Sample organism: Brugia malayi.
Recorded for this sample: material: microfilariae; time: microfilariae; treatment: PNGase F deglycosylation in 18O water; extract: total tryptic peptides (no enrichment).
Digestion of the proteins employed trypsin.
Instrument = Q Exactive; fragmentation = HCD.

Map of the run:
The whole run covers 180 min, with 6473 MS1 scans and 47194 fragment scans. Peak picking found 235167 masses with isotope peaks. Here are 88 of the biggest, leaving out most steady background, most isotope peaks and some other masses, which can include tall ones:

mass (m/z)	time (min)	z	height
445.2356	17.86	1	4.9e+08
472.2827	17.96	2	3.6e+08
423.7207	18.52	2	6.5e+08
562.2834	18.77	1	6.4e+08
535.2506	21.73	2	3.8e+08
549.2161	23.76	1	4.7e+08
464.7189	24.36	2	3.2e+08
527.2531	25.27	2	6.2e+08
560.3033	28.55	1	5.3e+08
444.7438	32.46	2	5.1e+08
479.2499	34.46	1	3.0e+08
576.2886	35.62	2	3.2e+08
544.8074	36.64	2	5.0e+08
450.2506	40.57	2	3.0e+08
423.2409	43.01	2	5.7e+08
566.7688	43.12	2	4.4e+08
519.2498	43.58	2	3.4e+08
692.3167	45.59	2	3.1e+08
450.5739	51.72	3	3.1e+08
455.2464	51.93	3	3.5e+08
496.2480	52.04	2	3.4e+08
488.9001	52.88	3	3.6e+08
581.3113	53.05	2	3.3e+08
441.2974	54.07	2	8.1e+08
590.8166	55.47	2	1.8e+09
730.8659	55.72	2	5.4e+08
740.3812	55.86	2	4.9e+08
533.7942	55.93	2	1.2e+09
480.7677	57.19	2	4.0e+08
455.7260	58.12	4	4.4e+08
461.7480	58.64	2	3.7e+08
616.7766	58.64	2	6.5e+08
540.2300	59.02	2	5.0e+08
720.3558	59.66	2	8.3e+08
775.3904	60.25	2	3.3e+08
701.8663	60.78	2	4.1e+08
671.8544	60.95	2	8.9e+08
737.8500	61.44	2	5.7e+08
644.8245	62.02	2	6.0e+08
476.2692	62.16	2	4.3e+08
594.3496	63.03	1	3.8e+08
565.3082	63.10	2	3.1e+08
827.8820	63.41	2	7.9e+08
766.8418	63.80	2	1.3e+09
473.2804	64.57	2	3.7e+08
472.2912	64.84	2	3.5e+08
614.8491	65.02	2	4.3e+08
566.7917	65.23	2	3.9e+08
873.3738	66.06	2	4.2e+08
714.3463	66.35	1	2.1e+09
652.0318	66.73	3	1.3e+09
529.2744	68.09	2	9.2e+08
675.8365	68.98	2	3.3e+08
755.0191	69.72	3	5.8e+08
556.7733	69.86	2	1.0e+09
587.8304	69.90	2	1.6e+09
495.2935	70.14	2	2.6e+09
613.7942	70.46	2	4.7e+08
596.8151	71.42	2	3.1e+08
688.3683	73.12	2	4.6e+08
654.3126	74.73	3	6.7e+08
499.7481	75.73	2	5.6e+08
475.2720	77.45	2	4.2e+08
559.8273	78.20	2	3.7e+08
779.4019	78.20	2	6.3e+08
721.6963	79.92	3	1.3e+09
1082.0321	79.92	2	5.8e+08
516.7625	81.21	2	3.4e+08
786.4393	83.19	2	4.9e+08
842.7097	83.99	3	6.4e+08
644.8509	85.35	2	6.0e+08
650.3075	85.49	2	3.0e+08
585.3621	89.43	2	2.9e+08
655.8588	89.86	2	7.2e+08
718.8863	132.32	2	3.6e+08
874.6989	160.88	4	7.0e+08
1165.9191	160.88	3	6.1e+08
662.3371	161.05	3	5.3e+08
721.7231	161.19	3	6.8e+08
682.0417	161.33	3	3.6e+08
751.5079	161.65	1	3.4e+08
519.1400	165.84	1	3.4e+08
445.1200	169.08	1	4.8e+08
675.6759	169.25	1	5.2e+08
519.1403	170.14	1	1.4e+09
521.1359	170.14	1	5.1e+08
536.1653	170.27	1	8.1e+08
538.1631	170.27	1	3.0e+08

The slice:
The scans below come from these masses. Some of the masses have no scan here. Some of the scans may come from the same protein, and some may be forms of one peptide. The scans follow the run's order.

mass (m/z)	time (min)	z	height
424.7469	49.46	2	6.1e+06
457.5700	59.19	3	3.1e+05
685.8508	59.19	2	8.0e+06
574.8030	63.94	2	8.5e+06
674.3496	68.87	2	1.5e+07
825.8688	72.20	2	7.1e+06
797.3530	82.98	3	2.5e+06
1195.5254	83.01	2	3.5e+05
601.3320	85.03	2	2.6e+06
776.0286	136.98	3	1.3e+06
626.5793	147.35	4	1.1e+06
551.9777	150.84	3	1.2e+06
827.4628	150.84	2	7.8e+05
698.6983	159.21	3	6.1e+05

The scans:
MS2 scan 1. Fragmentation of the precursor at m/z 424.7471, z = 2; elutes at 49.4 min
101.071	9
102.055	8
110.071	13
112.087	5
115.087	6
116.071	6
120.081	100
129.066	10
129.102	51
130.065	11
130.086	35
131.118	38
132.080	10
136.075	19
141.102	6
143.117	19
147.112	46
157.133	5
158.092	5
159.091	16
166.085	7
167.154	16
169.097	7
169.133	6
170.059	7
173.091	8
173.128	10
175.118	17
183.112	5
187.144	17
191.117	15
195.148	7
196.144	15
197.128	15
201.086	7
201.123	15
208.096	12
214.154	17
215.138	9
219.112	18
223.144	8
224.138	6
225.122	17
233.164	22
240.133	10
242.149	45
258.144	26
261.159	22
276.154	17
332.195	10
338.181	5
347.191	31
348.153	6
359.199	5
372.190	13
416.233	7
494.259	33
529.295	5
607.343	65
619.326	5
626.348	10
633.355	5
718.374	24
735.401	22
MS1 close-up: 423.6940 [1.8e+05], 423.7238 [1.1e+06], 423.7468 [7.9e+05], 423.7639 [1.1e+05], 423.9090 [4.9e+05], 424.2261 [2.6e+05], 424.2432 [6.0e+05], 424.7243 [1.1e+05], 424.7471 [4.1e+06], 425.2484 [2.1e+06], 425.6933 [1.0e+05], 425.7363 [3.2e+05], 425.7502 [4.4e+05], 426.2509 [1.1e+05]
Ion assignments: 147.112 is y1 +K | 276.154 is y2 +E | 347.191 is y3 +A | 494.259 is y4 +F | 607.343 is y5 +I | 735.401 is y6 +Q | 242.149 is b2 +IQ | 129.102 is y1-H2O | 130.086 is y1-NH3 | 258.144 is y2-H2O | 718.374 is y6-NH3 | 359.199 is y6-H2O 2+ | 224.138 is b2-H2O | 225.122 is b2-NH3 | 214.154 is a2 | 416.233 is parent-NH3 2+ | 173.091 is internal AE-CO | 191.117 is internal FA-CO | 201.086 is internal AE | 219.112 is internal FA | 233.164 is internal IF-CO | 261.159 is internal IF | 332.195 is internal IFA | 348.153 is internal FAE | 101.071 is immonium Q | 102.055 is immonium E | 120.081 is immonium F
Call: IQIFAEK [firm]

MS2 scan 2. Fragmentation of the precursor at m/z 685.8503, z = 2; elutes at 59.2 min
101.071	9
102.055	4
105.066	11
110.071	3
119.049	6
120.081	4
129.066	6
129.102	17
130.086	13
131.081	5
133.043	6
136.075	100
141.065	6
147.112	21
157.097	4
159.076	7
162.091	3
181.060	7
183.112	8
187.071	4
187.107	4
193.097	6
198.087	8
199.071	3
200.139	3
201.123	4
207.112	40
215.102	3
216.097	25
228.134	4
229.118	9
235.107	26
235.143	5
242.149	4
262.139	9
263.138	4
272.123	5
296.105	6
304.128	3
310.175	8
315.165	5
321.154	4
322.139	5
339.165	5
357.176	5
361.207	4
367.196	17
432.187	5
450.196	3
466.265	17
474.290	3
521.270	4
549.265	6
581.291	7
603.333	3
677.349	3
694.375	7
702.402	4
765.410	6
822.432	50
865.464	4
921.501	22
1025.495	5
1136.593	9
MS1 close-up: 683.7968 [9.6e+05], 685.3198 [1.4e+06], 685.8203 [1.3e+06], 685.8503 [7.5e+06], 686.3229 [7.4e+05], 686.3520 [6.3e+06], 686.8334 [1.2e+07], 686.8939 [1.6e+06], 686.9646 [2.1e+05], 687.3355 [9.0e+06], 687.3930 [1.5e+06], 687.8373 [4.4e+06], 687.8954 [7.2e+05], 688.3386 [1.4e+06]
Ion assignments: 147.112 is y1 +K | 310.175 is y2 +Y | 367.196 is y3 +G | 466.265 is y4 +V | 581.291 is y5 +D | 694.375 is y6 +L | 765.410 is y7 +A | 822.432 is y8 +G | 921.501 is y9 +V | 1136.593 is y11 +SQ | 235.107 is b2 +YA | 322.139 is b3 +S | 450.196 is b4 +Q | 549.265 is b5 +V | 129.102 is y1-H2O | 130.086 is y1-NH3 | 304.128 is b3-H2O | 432.187 is b4-H2O | 207.112 is a2 | 521.270 is a5 | 129.066 is internal GA | 157.097 is internal VG | 187.107 is internal DV-CO | 200.139 is internal QV-CO | 201.123 is internal LD-CO | 215.102 is internal DV | 228.134 is internal QV | 229.118 is internal LD | 242.149 is internal GAL | 272.123 is internal DVG | 315.165 is internal SQV | 357.176 is internal GALD | 101.071 is immonium Q | 136.075 is immonium Y
Call: YASQVGALDVGYK [firm]
Another precursor seems to contribute: ASGEC(cam)YVELVDK [z=2] - 159.076 is b2 | 216.097 is b3 | 262.139 is y2 | 361.207 is y3 | 474.290 is y4 | 603.333 is y5 | 702.402 is y6 | 865.464 is y7 | 1025.495 is y8

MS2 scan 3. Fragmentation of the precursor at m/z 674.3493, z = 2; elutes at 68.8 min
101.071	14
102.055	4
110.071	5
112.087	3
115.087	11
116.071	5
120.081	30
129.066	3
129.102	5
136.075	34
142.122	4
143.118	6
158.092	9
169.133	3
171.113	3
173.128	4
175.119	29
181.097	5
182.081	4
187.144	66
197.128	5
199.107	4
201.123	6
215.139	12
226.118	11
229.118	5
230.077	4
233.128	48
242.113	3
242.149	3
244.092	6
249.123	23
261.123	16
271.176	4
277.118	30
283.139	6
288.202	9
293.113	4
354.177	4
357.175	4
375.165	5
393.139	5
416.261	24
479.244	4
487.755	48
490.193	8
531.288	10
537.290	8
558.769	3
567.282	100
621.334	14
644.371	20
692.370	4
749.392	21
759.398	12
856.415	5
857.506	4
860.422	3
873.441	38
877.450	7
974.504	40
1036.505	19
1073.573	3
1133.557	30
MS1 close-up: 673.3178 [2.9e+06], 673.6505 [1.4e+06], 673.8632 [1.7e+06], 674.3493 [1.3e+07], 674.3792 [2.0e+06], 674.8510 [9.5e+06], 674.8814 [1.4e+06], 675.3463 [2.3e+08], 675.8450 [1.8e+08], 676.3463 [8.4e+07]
Ion assignments: 175.119 is y1 +R | 288.202 is y2 +I | 416.261 is y3 +Q | 531.288 is y4 +D | 644.371 is y5 +L | 759.398 is y6 +D | 873.441 is y7 +N | 1036.505 is y8 +Y | 1133.557 is y9 +P | 567.282 is y9 2+ | 215.139 is b2 +TL | 158.092 is y1-NH3 | 271.176 is y2-NH3 | 856.415 is y7-NH3 | 558.769 is y9-NH3 2+ | 197.128 is b2-H2O | 187.144 is a2 | 201.123 is internal DL-CO | 229.118 is internal DL | 230.077 is internal ND | 233.128 is internal PY-CO | 242.149 is internal QI | 244.092 is internal DQ | 261.123 is internal PY | 357.175 is internal LDQ | 375.165 is internal PYN | 393.139 is internal YND | 490.193 is internal PYND | 101.071 is immonium Q | 112.087 is immonium R-NH3 | 136.075 is immonium Y
Call: TLPYNDLDQIR [firm]
Another precursor seems to contribute: FEVPQGAPTFTR [z=2] - 277.118 is b2 | 621.334 is y5 | 692.370 is y6 | 749.392 is y7 | 877.450 is y8 | 974.504 is y9 | 1073.573 is y10

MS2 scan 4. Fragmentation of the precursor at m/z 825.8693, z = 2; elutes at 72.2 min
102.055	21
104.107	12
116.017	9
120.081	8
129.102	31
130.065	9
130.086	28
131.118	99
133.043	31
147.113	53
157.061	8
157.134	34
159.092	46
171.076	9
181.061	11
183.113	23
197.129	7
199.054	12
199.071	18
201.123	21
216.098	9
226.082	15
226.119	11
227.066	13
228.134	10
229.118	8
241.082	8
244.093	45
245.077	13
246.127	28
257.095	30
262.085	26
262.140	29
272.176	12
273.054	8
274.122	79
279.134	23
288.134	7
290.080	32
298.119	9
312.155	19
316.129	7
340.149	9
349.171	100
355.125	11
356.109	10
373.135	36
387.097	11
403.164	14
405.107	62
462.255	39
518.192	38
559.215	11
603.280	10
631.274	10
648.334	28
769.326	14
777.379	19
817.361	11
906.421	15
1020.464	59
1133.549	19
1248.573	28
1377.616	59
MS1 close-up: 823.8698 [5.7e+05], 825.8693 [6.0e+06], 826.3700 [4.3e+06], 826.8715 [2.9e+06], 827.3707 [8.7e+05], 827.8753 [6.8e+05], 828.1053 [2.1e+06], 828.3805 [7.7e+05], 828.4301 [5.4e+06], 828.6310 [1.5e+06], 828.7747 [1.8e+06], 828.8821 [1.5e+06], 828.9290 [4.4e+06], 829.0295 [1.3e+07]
Ion assignments: 147.113 is y1 +K | 262.140 is y2 +D | 349.171 is y3 +S | 462.255 is y4 +I | 648.334 is y5 +W | 777.379 is y6 +E | 906.421 is y7 +E | 1020.464 is y8 +N | 1133.549 is y9 +I | 1248.573 is y10 +D | 1377.616 is y11 +E | 769.326 is y12 2+ +C(cam) | 274.122 is b2 +LC(cam) | 403.164 is b3 +E | 518.192 is b4 +D | 631.274 is b5 +I | 129.102 is y1-H2O | 130.086 is y1-NH3 | 246.127 is a2 | 603.280 is a5 | 817.361 is parent-NH3 2+ | 183.113 is internal IS-H2O | 201.123 is internal IS | 216.098 is internal NE-CO | 226.082 is internal NE-H2O | 227.066 is internal ED-H2O | 228.134 is internal IN | 229.118 is internal DI | 244.093 is internal NE | 245.077 is internal ED | 262.085 is internal C(cam)E-CO | 288.134 is internal EW-CO | 290.080 is internal C(cam)E | 298.119 is internal EW-H2O | 316.129 is internal EW | 355.125 is internal NEE-H2O | 373.135 is internal NEE | 387.097 is internal C(cam)ED-H2O | 405.107 is internal C(cam)ED | 559.215 is internal NEEW | 102.055 is immonium E | 133.043 is immonium C(cam) | 159.092 is immonium W
Call: LC(cam)EDINEEWISDK [firm]

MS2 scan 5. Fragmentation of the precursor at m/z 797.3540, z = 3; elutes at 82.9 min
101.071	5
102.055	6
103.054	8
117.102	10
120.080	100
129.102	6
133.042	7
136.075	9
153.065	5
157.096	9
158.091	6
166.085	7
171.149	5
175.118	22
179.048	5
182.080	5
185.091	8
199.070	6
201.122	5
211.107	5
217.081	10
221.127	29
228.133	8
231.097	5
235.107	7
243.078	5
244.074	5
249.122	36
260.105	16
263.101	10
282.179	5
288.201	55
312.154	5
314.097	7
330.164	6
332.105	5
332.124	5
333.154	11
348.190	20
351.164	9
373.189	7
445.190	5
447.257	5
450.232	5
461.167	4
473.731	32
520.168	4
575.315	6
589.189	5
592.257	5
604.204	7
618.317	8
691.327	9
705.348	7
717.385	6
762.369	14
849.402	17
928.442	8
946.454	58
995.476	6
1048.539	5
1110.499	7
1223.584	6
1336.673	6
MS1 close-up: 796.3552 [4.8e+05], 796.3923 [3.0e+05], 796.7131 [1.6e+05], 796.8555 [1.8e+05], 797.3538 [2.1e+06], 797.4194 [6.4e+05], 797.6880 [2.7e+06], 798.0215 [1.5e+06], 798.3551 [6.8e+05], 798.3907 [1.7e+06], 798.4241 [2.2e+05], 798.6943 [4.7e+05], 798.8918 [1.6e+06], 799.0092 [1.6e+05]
Ion assignments: 175.118 is y1 +R | 288.201 is y2 +L | 618.317 is y6 | 705.348 is y7 +S | 762.369 is y8 +G | 849.402 is y9 +S | 946.454 is y10 +P | 473.731 is y10 2+ | 263.101 is b2 +FD | 592.257 is b5 +SEL | 691.327 is b6 +V | 158.091 is y1-NH3 | 928.442 is y10-H2O | 332.124 is b3-H2O | 461.167 is b4-H2O | 235.107 is a2 | 157.096 is internal PS-CO | 185.091 is internal PS | 199.070 is internal SE-H2O | 217.081 is internal SE | 231.097 is internal TE | 260.105 is internal VC(cam) | 312.154 is internal SEL-H2O | 314.097 is internal DSE-H2O | 330.164 is internal SEL | 332.105 is internal DSE | 373.189 is internal LVC(cam) | 445.190 is internal DSEL | 520.168 is internal C(cam)TEE | 102.055 is immonium E | 120.080 is immonium F | 133.042 is immonium C(cam)
Call: FDSELVC(cam)TEESFPSGSGGTDLR [good]

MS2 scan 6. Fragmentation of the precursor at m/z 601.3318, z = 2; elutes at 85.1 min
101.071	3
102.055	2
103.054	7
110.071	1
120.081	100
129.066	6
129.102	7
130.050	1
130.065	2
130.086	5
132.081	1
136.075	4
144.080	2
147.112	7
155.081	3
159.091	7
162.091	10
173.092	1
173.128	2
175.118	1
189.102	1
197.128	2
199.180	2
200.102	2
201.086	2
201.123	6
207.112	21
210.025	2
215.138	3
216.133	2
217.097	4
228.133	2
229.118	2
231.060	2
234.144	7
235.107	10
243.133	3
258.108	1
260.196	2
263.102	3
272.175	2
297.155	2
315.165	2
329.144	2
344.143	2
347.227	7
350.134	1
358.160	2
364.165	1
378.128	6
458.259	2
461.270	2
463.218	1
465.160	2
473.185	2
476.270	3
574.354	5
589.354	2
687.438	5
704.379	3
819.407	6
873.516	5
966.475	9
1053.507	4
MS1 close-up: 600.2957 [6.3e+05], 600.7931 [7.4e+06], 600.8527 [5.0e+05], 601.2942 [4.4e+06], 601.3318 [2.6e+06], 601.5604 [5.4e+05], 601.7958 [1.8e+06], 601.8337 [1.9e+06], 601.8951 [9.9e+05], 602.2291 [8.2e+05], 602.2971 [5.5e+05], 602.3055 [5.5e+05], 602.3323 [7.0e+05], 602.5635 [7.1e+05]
Ion assignments: 147.112 is y1 +K | 260.196 is y2 +I | 347.227 is y3 +S | 461.270 is y4 +N | 574.354 is y5 +L | 687.438 is y6 +I | 873.516 is y7 +W | 129.066 is b2 +AG | 200.102 is b3 +A | 329.144 is b4 +E | 129.102 is y1-H2O | 130.086 is y1-NH3 | 101.071 is a2 | 102.055 is immonium E | 159.091 is immonium W
Call: AGAEWILNSIK [firm]
Another precursor seems to contribute: FSFDDIELSK [z=2] - 234.144 is y2 | 235.107 is b2 | 476.270 is y4 | 589.354 is y5 | 704.379 is y6 | 819.407 is y7 | 966.475 is y8 | 1053.507 is y9

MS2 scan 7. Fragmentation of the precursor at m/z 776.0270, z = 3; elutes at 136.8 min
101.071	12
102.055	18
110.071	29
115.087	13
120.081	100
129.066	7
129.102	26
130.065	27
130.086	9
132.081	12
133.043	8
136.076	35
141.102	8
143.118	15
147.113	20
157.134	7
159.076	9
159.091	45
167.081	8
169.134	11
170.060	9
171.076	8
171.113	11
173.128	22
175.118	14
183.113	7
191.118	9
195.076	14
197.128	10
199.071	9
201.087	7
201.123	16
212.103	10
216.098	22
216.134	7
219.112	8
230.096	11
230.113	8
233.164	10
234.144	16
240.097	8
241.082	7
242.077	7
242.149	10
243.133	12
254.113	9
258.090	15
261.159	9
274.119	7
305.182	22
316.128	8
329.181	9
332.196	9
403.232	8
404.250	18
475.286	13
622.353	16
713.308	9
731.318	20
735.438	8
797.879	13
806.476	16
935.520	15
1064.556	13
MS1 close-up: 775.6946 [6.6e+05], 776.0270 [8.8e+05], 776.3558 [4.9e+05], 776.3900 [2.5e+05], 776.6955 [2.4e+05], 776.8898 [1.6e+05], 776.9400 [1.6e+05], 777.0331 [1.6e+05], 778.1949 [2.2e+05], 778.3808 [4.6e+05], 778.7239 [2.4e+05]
Ion assignments: 147.113 is y1 +K | 234.144 is y2 +S | 305.182 is y3 +A | 404.250 is y4 +V | 475.286 is y5 +A | 622.353 is y6 +F | 735.438 is y7 +L | 806.476 is y8 +A | 935.520 is y9 +E | 1064.556 is y10 +E | 797.879 is y14 2+ | 230.113 is b2 +TQ | 731.318 is b7 | 129.102 is y1-H2O | 130.086 is y1-NH3 | 216.134 is y2-H2O | 212.103 is b2-H2O | 713.308 is b7-H2O | 143.118 is internal AV-CO | 159.076 is internal AS | 171.113 is internal AV | 173.128 is internal SL-CO | 183.113 is internal SL-H2O | 191.118 is internal FA-CO | 201.087 is internal EA | 201.123 is internal SL | 219.112 is internal FA | 230.096 is internal PC(cam)-CO | 233.164 is internal LF-CO | 242.149 is internal AVA | 243.133 is internal LE | 258.090 is internal PC(cam) | 261.159 is internal LF | 274.119 is internal SW | 316.128 is internal WE | 329.181 is internal AVAS | 332.196 is internal ALF | 403.232 is internal ALFA | 101.071 is immonium Q | 102.055 is immonium E | 120.081 is immonium F | 133.043 is immonium C(cam) | 159.091 is immonium W
Call: TQN(deam)GSLEPC(cam)SWEEALFAVASK as its M+1 isotope [good]

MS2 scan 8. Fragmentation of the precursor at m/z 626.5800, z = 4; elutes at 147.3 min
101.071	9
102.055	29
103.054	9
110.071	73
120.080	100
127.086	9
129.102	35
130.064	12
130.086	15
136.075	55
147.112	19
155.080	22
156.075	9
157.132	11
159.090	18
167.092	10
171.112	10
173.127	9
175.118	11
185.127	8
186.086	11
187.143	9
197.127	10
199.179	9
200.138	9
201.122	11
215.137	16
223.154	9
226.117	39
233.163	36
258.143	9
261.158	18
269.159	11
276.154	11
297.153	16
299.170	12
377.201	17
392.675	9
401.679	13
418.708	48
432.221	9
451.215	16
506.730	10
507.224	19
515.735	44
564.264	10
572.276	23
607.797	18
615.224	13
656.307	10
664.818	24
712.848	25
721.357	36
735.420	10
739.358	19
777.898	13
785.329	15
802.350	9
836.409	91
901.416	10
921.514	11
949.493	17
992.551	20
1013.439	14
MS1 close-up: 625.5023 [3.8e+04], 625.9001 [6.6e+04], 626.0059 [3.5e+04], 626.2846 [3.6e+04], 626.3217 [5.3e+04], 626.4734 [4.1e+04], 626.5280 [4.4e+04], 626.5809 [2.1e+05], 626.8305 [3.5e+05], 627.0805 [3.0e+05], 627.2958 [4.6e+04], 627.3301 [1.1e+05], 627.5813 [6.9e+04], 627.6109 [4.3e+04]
Ion assignments: 147.112 is y1 +K | 276.154 is y2 +E | 377.201 is y3 +T | 739.358 is y7 | 836.409 is y8 +P | 418.708 is y8 2+ | 949.493 is y9 +L | 186.086 is b2 +QG | 802.350 is b8 | 401.679 is b8 2+ | 901.416 is b9 +V | 451.215 is b9 2+ | 515.735 is b10 2+ +E | 572.276 is b11 2+ +L | 607.797 is b12 2+ +A | 664.818 is b13 2+ +N | 721.357 is b14 2+ +L | 777.898 is b15 2+ +I | 129.102 is y1-H2O | 130.086 is y1-NH3 | 258.143 is y2-H2O | 615.224 is b6-NH3 | 785.329 is b8-NH3 | 392.675 is b8-H2O 2+ | 1013.439 is b10-NH3 | 506.730 is b10-H2O 2+ | 507.224 is b10-NH3 2+ | 656.307 is b13-NH3 2+ | 712.848 is b14-NH3 2+ | 101.071 is a1 | 127.086 is internal PG-CO | 155.080 is internal PG | 157.132 is internal LA-CO | 171.112 is internal IG | 185.127 is internal LA | 226.117 is internal PGA | 297.153 is internal PGAA | 299.170 is internal LAN | 102.055 is immonium E | 110.071 is immonium H | 136.075 is immonium Y
Call: QGHHGDIGVELANLILPGAAYTEK [firm]

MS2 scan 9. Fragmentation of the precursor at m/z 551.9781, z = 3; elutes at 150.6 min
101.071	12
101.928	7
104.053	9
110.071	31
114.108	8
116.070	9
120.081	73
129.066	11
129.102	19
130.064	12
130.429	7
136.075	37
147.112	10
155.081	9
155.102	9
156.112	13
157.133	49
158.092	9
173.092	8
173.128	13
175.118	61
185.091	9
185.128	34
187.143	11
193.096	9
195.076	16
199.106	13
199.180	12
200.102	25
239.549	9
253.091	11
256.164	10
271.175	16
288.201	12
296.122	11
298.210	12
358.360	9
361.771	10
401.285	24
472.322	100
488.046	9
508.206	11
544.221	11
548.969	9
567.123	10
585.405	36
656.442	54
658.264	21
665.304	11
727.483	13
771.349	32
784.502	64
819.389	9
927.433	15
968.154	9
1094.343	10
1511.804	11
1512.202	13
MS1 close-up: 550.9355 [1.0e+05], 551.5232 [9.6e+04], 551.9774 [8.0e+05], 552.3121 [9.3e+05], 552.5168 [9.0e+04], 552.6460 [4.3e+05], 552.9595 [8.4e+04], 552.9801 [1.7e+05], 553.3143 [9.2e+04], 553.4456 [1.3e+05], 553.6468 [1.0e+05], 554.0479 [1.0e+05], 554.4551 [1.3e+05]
Ion assignments: 175.118 is y1 +R | 288.201 is y2 +L | 401.285 is y3 +L | 472.322 is y4 +A | 585.405 is y5 +I | 656.442 is y6 +A | 727.483 is y7 +A | 784.502 is y8 +G | 658.264 is b6 | 771.349 is b7 +L | 927.433 is b9 +VG | 158.092 is y1-NH3 | 271.175 is y2-NH3 | 195.076 is b2-NH3 | 296.122 is b3-NH3 | 101.071 is internal GA-CO | 129.066 is internal GA | 157.133 is internal AI-CO | 185.128 is internal AI | 199.106 is internal PT | 200.102 is internal GAA | 256.164 is internal AAI | 298.210 is internal IAL | 544.221 is internal PTTED
Call: NPTTEDLVGAAIALLR [firm]

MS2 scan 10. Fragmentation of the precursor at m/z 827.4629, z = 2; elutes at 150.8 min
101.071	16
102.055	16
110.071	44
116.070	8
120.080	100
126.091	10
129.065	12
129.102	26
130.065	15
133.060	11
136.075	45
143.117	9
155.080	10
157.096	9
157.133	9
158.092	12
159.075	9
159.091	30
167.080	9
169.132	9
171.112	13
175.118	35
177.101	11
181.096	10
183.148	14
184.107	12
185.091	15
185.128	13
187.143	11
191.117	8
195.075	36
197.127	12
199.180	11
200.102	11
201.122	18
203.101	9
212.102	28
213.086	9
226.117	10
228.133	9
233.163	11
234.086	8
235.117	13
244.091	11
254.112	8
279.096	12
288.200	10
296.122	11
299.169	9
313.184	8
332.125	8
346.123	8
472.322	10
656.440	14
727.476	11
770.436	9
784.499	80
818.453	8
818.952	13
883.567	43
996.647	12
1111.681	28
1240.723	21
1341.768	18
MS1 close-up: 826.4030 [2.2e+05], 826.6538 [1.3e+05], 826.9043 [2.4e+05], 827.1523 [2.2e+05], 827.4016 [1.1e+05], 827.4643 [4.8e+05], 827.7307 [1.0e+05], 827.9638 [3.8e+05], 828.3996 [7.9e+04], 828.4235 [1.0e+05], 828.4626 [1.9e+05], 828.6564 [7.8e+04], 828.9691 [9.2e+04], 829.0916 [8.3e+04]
The same neutral mass as scan 9, at another charge and at about the same time. The peaks in common include scan 9's y1, y2, y4, y6, y7 and y8.
Ion assignments: 175.118 is y1 +R | 288.200 is y2 +L | 472.322 is y4 +AL | 656.440 is y6 +AI | 727.476 is y7 +A | 784.499 is y8 +G | 883.567 is y9 +V | 996.647 is y10 +L | 1111.681 is y11 +D | 1240.723 is y12 +E | 1341.768 is y13 +T | 770.436 is y15 2+ +PT | 212.102 is b2 +NP | 158.092 is y1-NH3 | 195.075 is b2-NH3 | 296.122 is b3-NH3 | 184.107 is a2 | 818.453 is parent-H2O 2+ | 818.952 is parent-NH3 2+ | 200.102 is internal GAA | 228.133 is internal VGA | 299.169 is internal VGAA | 313.184 is internal GAAI | 346.123 is internal TED | 102.055 is immonium E
Call: NPTTEDLVGAAIALLR [firm]

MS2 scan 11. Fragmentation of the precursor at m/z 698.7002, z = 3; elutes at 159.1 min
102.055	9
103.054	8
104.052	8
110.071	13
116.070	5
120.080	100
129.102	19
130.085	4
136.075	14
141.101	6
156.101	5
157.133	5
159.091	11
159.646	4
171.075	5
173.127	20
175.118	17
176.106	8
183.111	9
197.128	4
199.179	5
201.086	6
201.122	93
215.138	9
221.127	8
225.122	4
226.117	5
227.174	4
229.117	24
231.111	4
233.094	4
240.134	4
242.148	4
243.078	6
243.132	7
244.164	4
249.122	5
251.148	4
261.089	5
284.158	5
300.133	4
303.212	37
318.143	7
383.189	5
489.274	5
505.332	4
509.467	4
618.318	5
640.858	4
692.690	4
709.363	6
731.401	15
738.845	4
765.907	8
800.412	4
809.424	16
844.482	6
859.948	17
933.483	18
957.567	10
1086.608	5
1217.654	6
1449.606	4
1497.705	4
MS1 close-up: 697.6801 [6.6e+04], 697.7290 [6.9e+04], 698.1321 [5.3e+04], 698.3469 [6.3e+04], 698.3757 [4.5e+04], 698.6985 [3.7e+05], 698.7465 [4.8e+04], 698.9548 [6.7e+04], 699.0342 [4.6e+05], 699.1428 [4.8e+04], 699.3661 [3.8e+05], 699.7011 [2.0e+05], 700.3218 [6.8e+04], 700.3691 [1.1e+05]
Ion assignments: 175.118 is y1 +R | 303.212 is y2 +K | 489.274 is y4 +AD | 618.318 is y5 +E | 731.401 is y6 +L | 844.482 is y7 +L | 957.567 is y8 +L | 1086.608 is y9 +E | 1217.654 is y10 +M | 709.363 is y12 2+ +AE | 765.907 is y13 2+ +I | 809.424 is y14 2+ +S | 859.948 is y15 2+ +T | 933.483 is y16 2+ +F | 229.117 is b2 +DL | 800.412 is y14-H2O 2+ | 201.122 is a2 | 692.690 is parent-H2O 3+ | 199.179 is internal LL-CO | 201.086 is internal AE | 215.138 is internal EL-CO | 221.127 is internal FT-CO | 225.122 is internal EL-H2O | 227.174 is internal LL | 231.111 is internal FT-H2O | 233.094 is internal EM-CO | 243.078 is internal EM-H2O | 243.132 is internal EL | 249.122 is internal FT | 261.089 is internal EM | 102.055 is immonium E | 104.052 is immonium M | 120.080 is immonium F
Call: DLFTSIAEMELLLEADKR [firm]

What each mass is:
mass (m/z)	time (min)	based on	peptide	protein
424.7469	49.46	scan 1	IQIFAEK	Bma-nuo-5
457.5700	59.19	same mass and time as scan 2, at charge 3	YASQVGALDVGYK	Bma-nuo-5
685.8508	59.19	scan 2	YASQVGALDVGYK	Bma-nuo-5
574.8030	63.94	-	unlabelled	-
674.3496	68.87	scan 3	TLPYNDLDQIR	Bma-nuo-5
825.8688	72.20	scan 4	LC(cam)EDINEEWISDK	Bma-nuo-5
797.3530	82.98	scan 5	FDSELVC(cam)TEESFPSGSGGTDLR	Bma-nuo-5
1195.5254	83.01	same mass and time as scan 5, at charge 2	FDSELVC(cam)TEESFPSGSGGTDLR	Bma-nuo-5
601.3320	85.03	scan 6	AGAEWILNSIK	Bma-nuo-5
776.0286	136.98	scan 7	TQN(deam)GSLEPC(cam)SWEEALFAVASK as its M+1 isotope	Bma-nuo-5
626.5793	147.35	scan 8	QGHHGDIGVELANLILPGAAYTEK	Bma-nuo-5
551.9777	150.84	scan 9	NPTTEDLVGAAIALLR	bma-dpy-18.2
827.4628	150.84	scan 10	NPTTEDLVGAAIALLR	bma-dpy-18.2
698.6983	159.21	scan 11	DLFTSIAEMELLLEADKR	bma-dpy-18.2

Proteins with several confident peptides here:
- Scans 1, 2, 3, 4, 5, 6, 7 and 8: 8 peptides of NADH-ubiquinone oxidoreductase 75 kDa subunit, mitochondrial (Bma-nuo-5, A0A0K0JNQ8). These scans cover residues 294-306, 326-346, 378-399, 510-516, 534-557, 586-609 and 650-660 of its 745 residues.
- Scans 9, 10 and 11: 2 peptides of procollagen-proline 4-dioxygenase (bma-dpy-18.2, A0A1P6BZ71). These scans cover residues 18-35 and 123-138 of its 541 residues.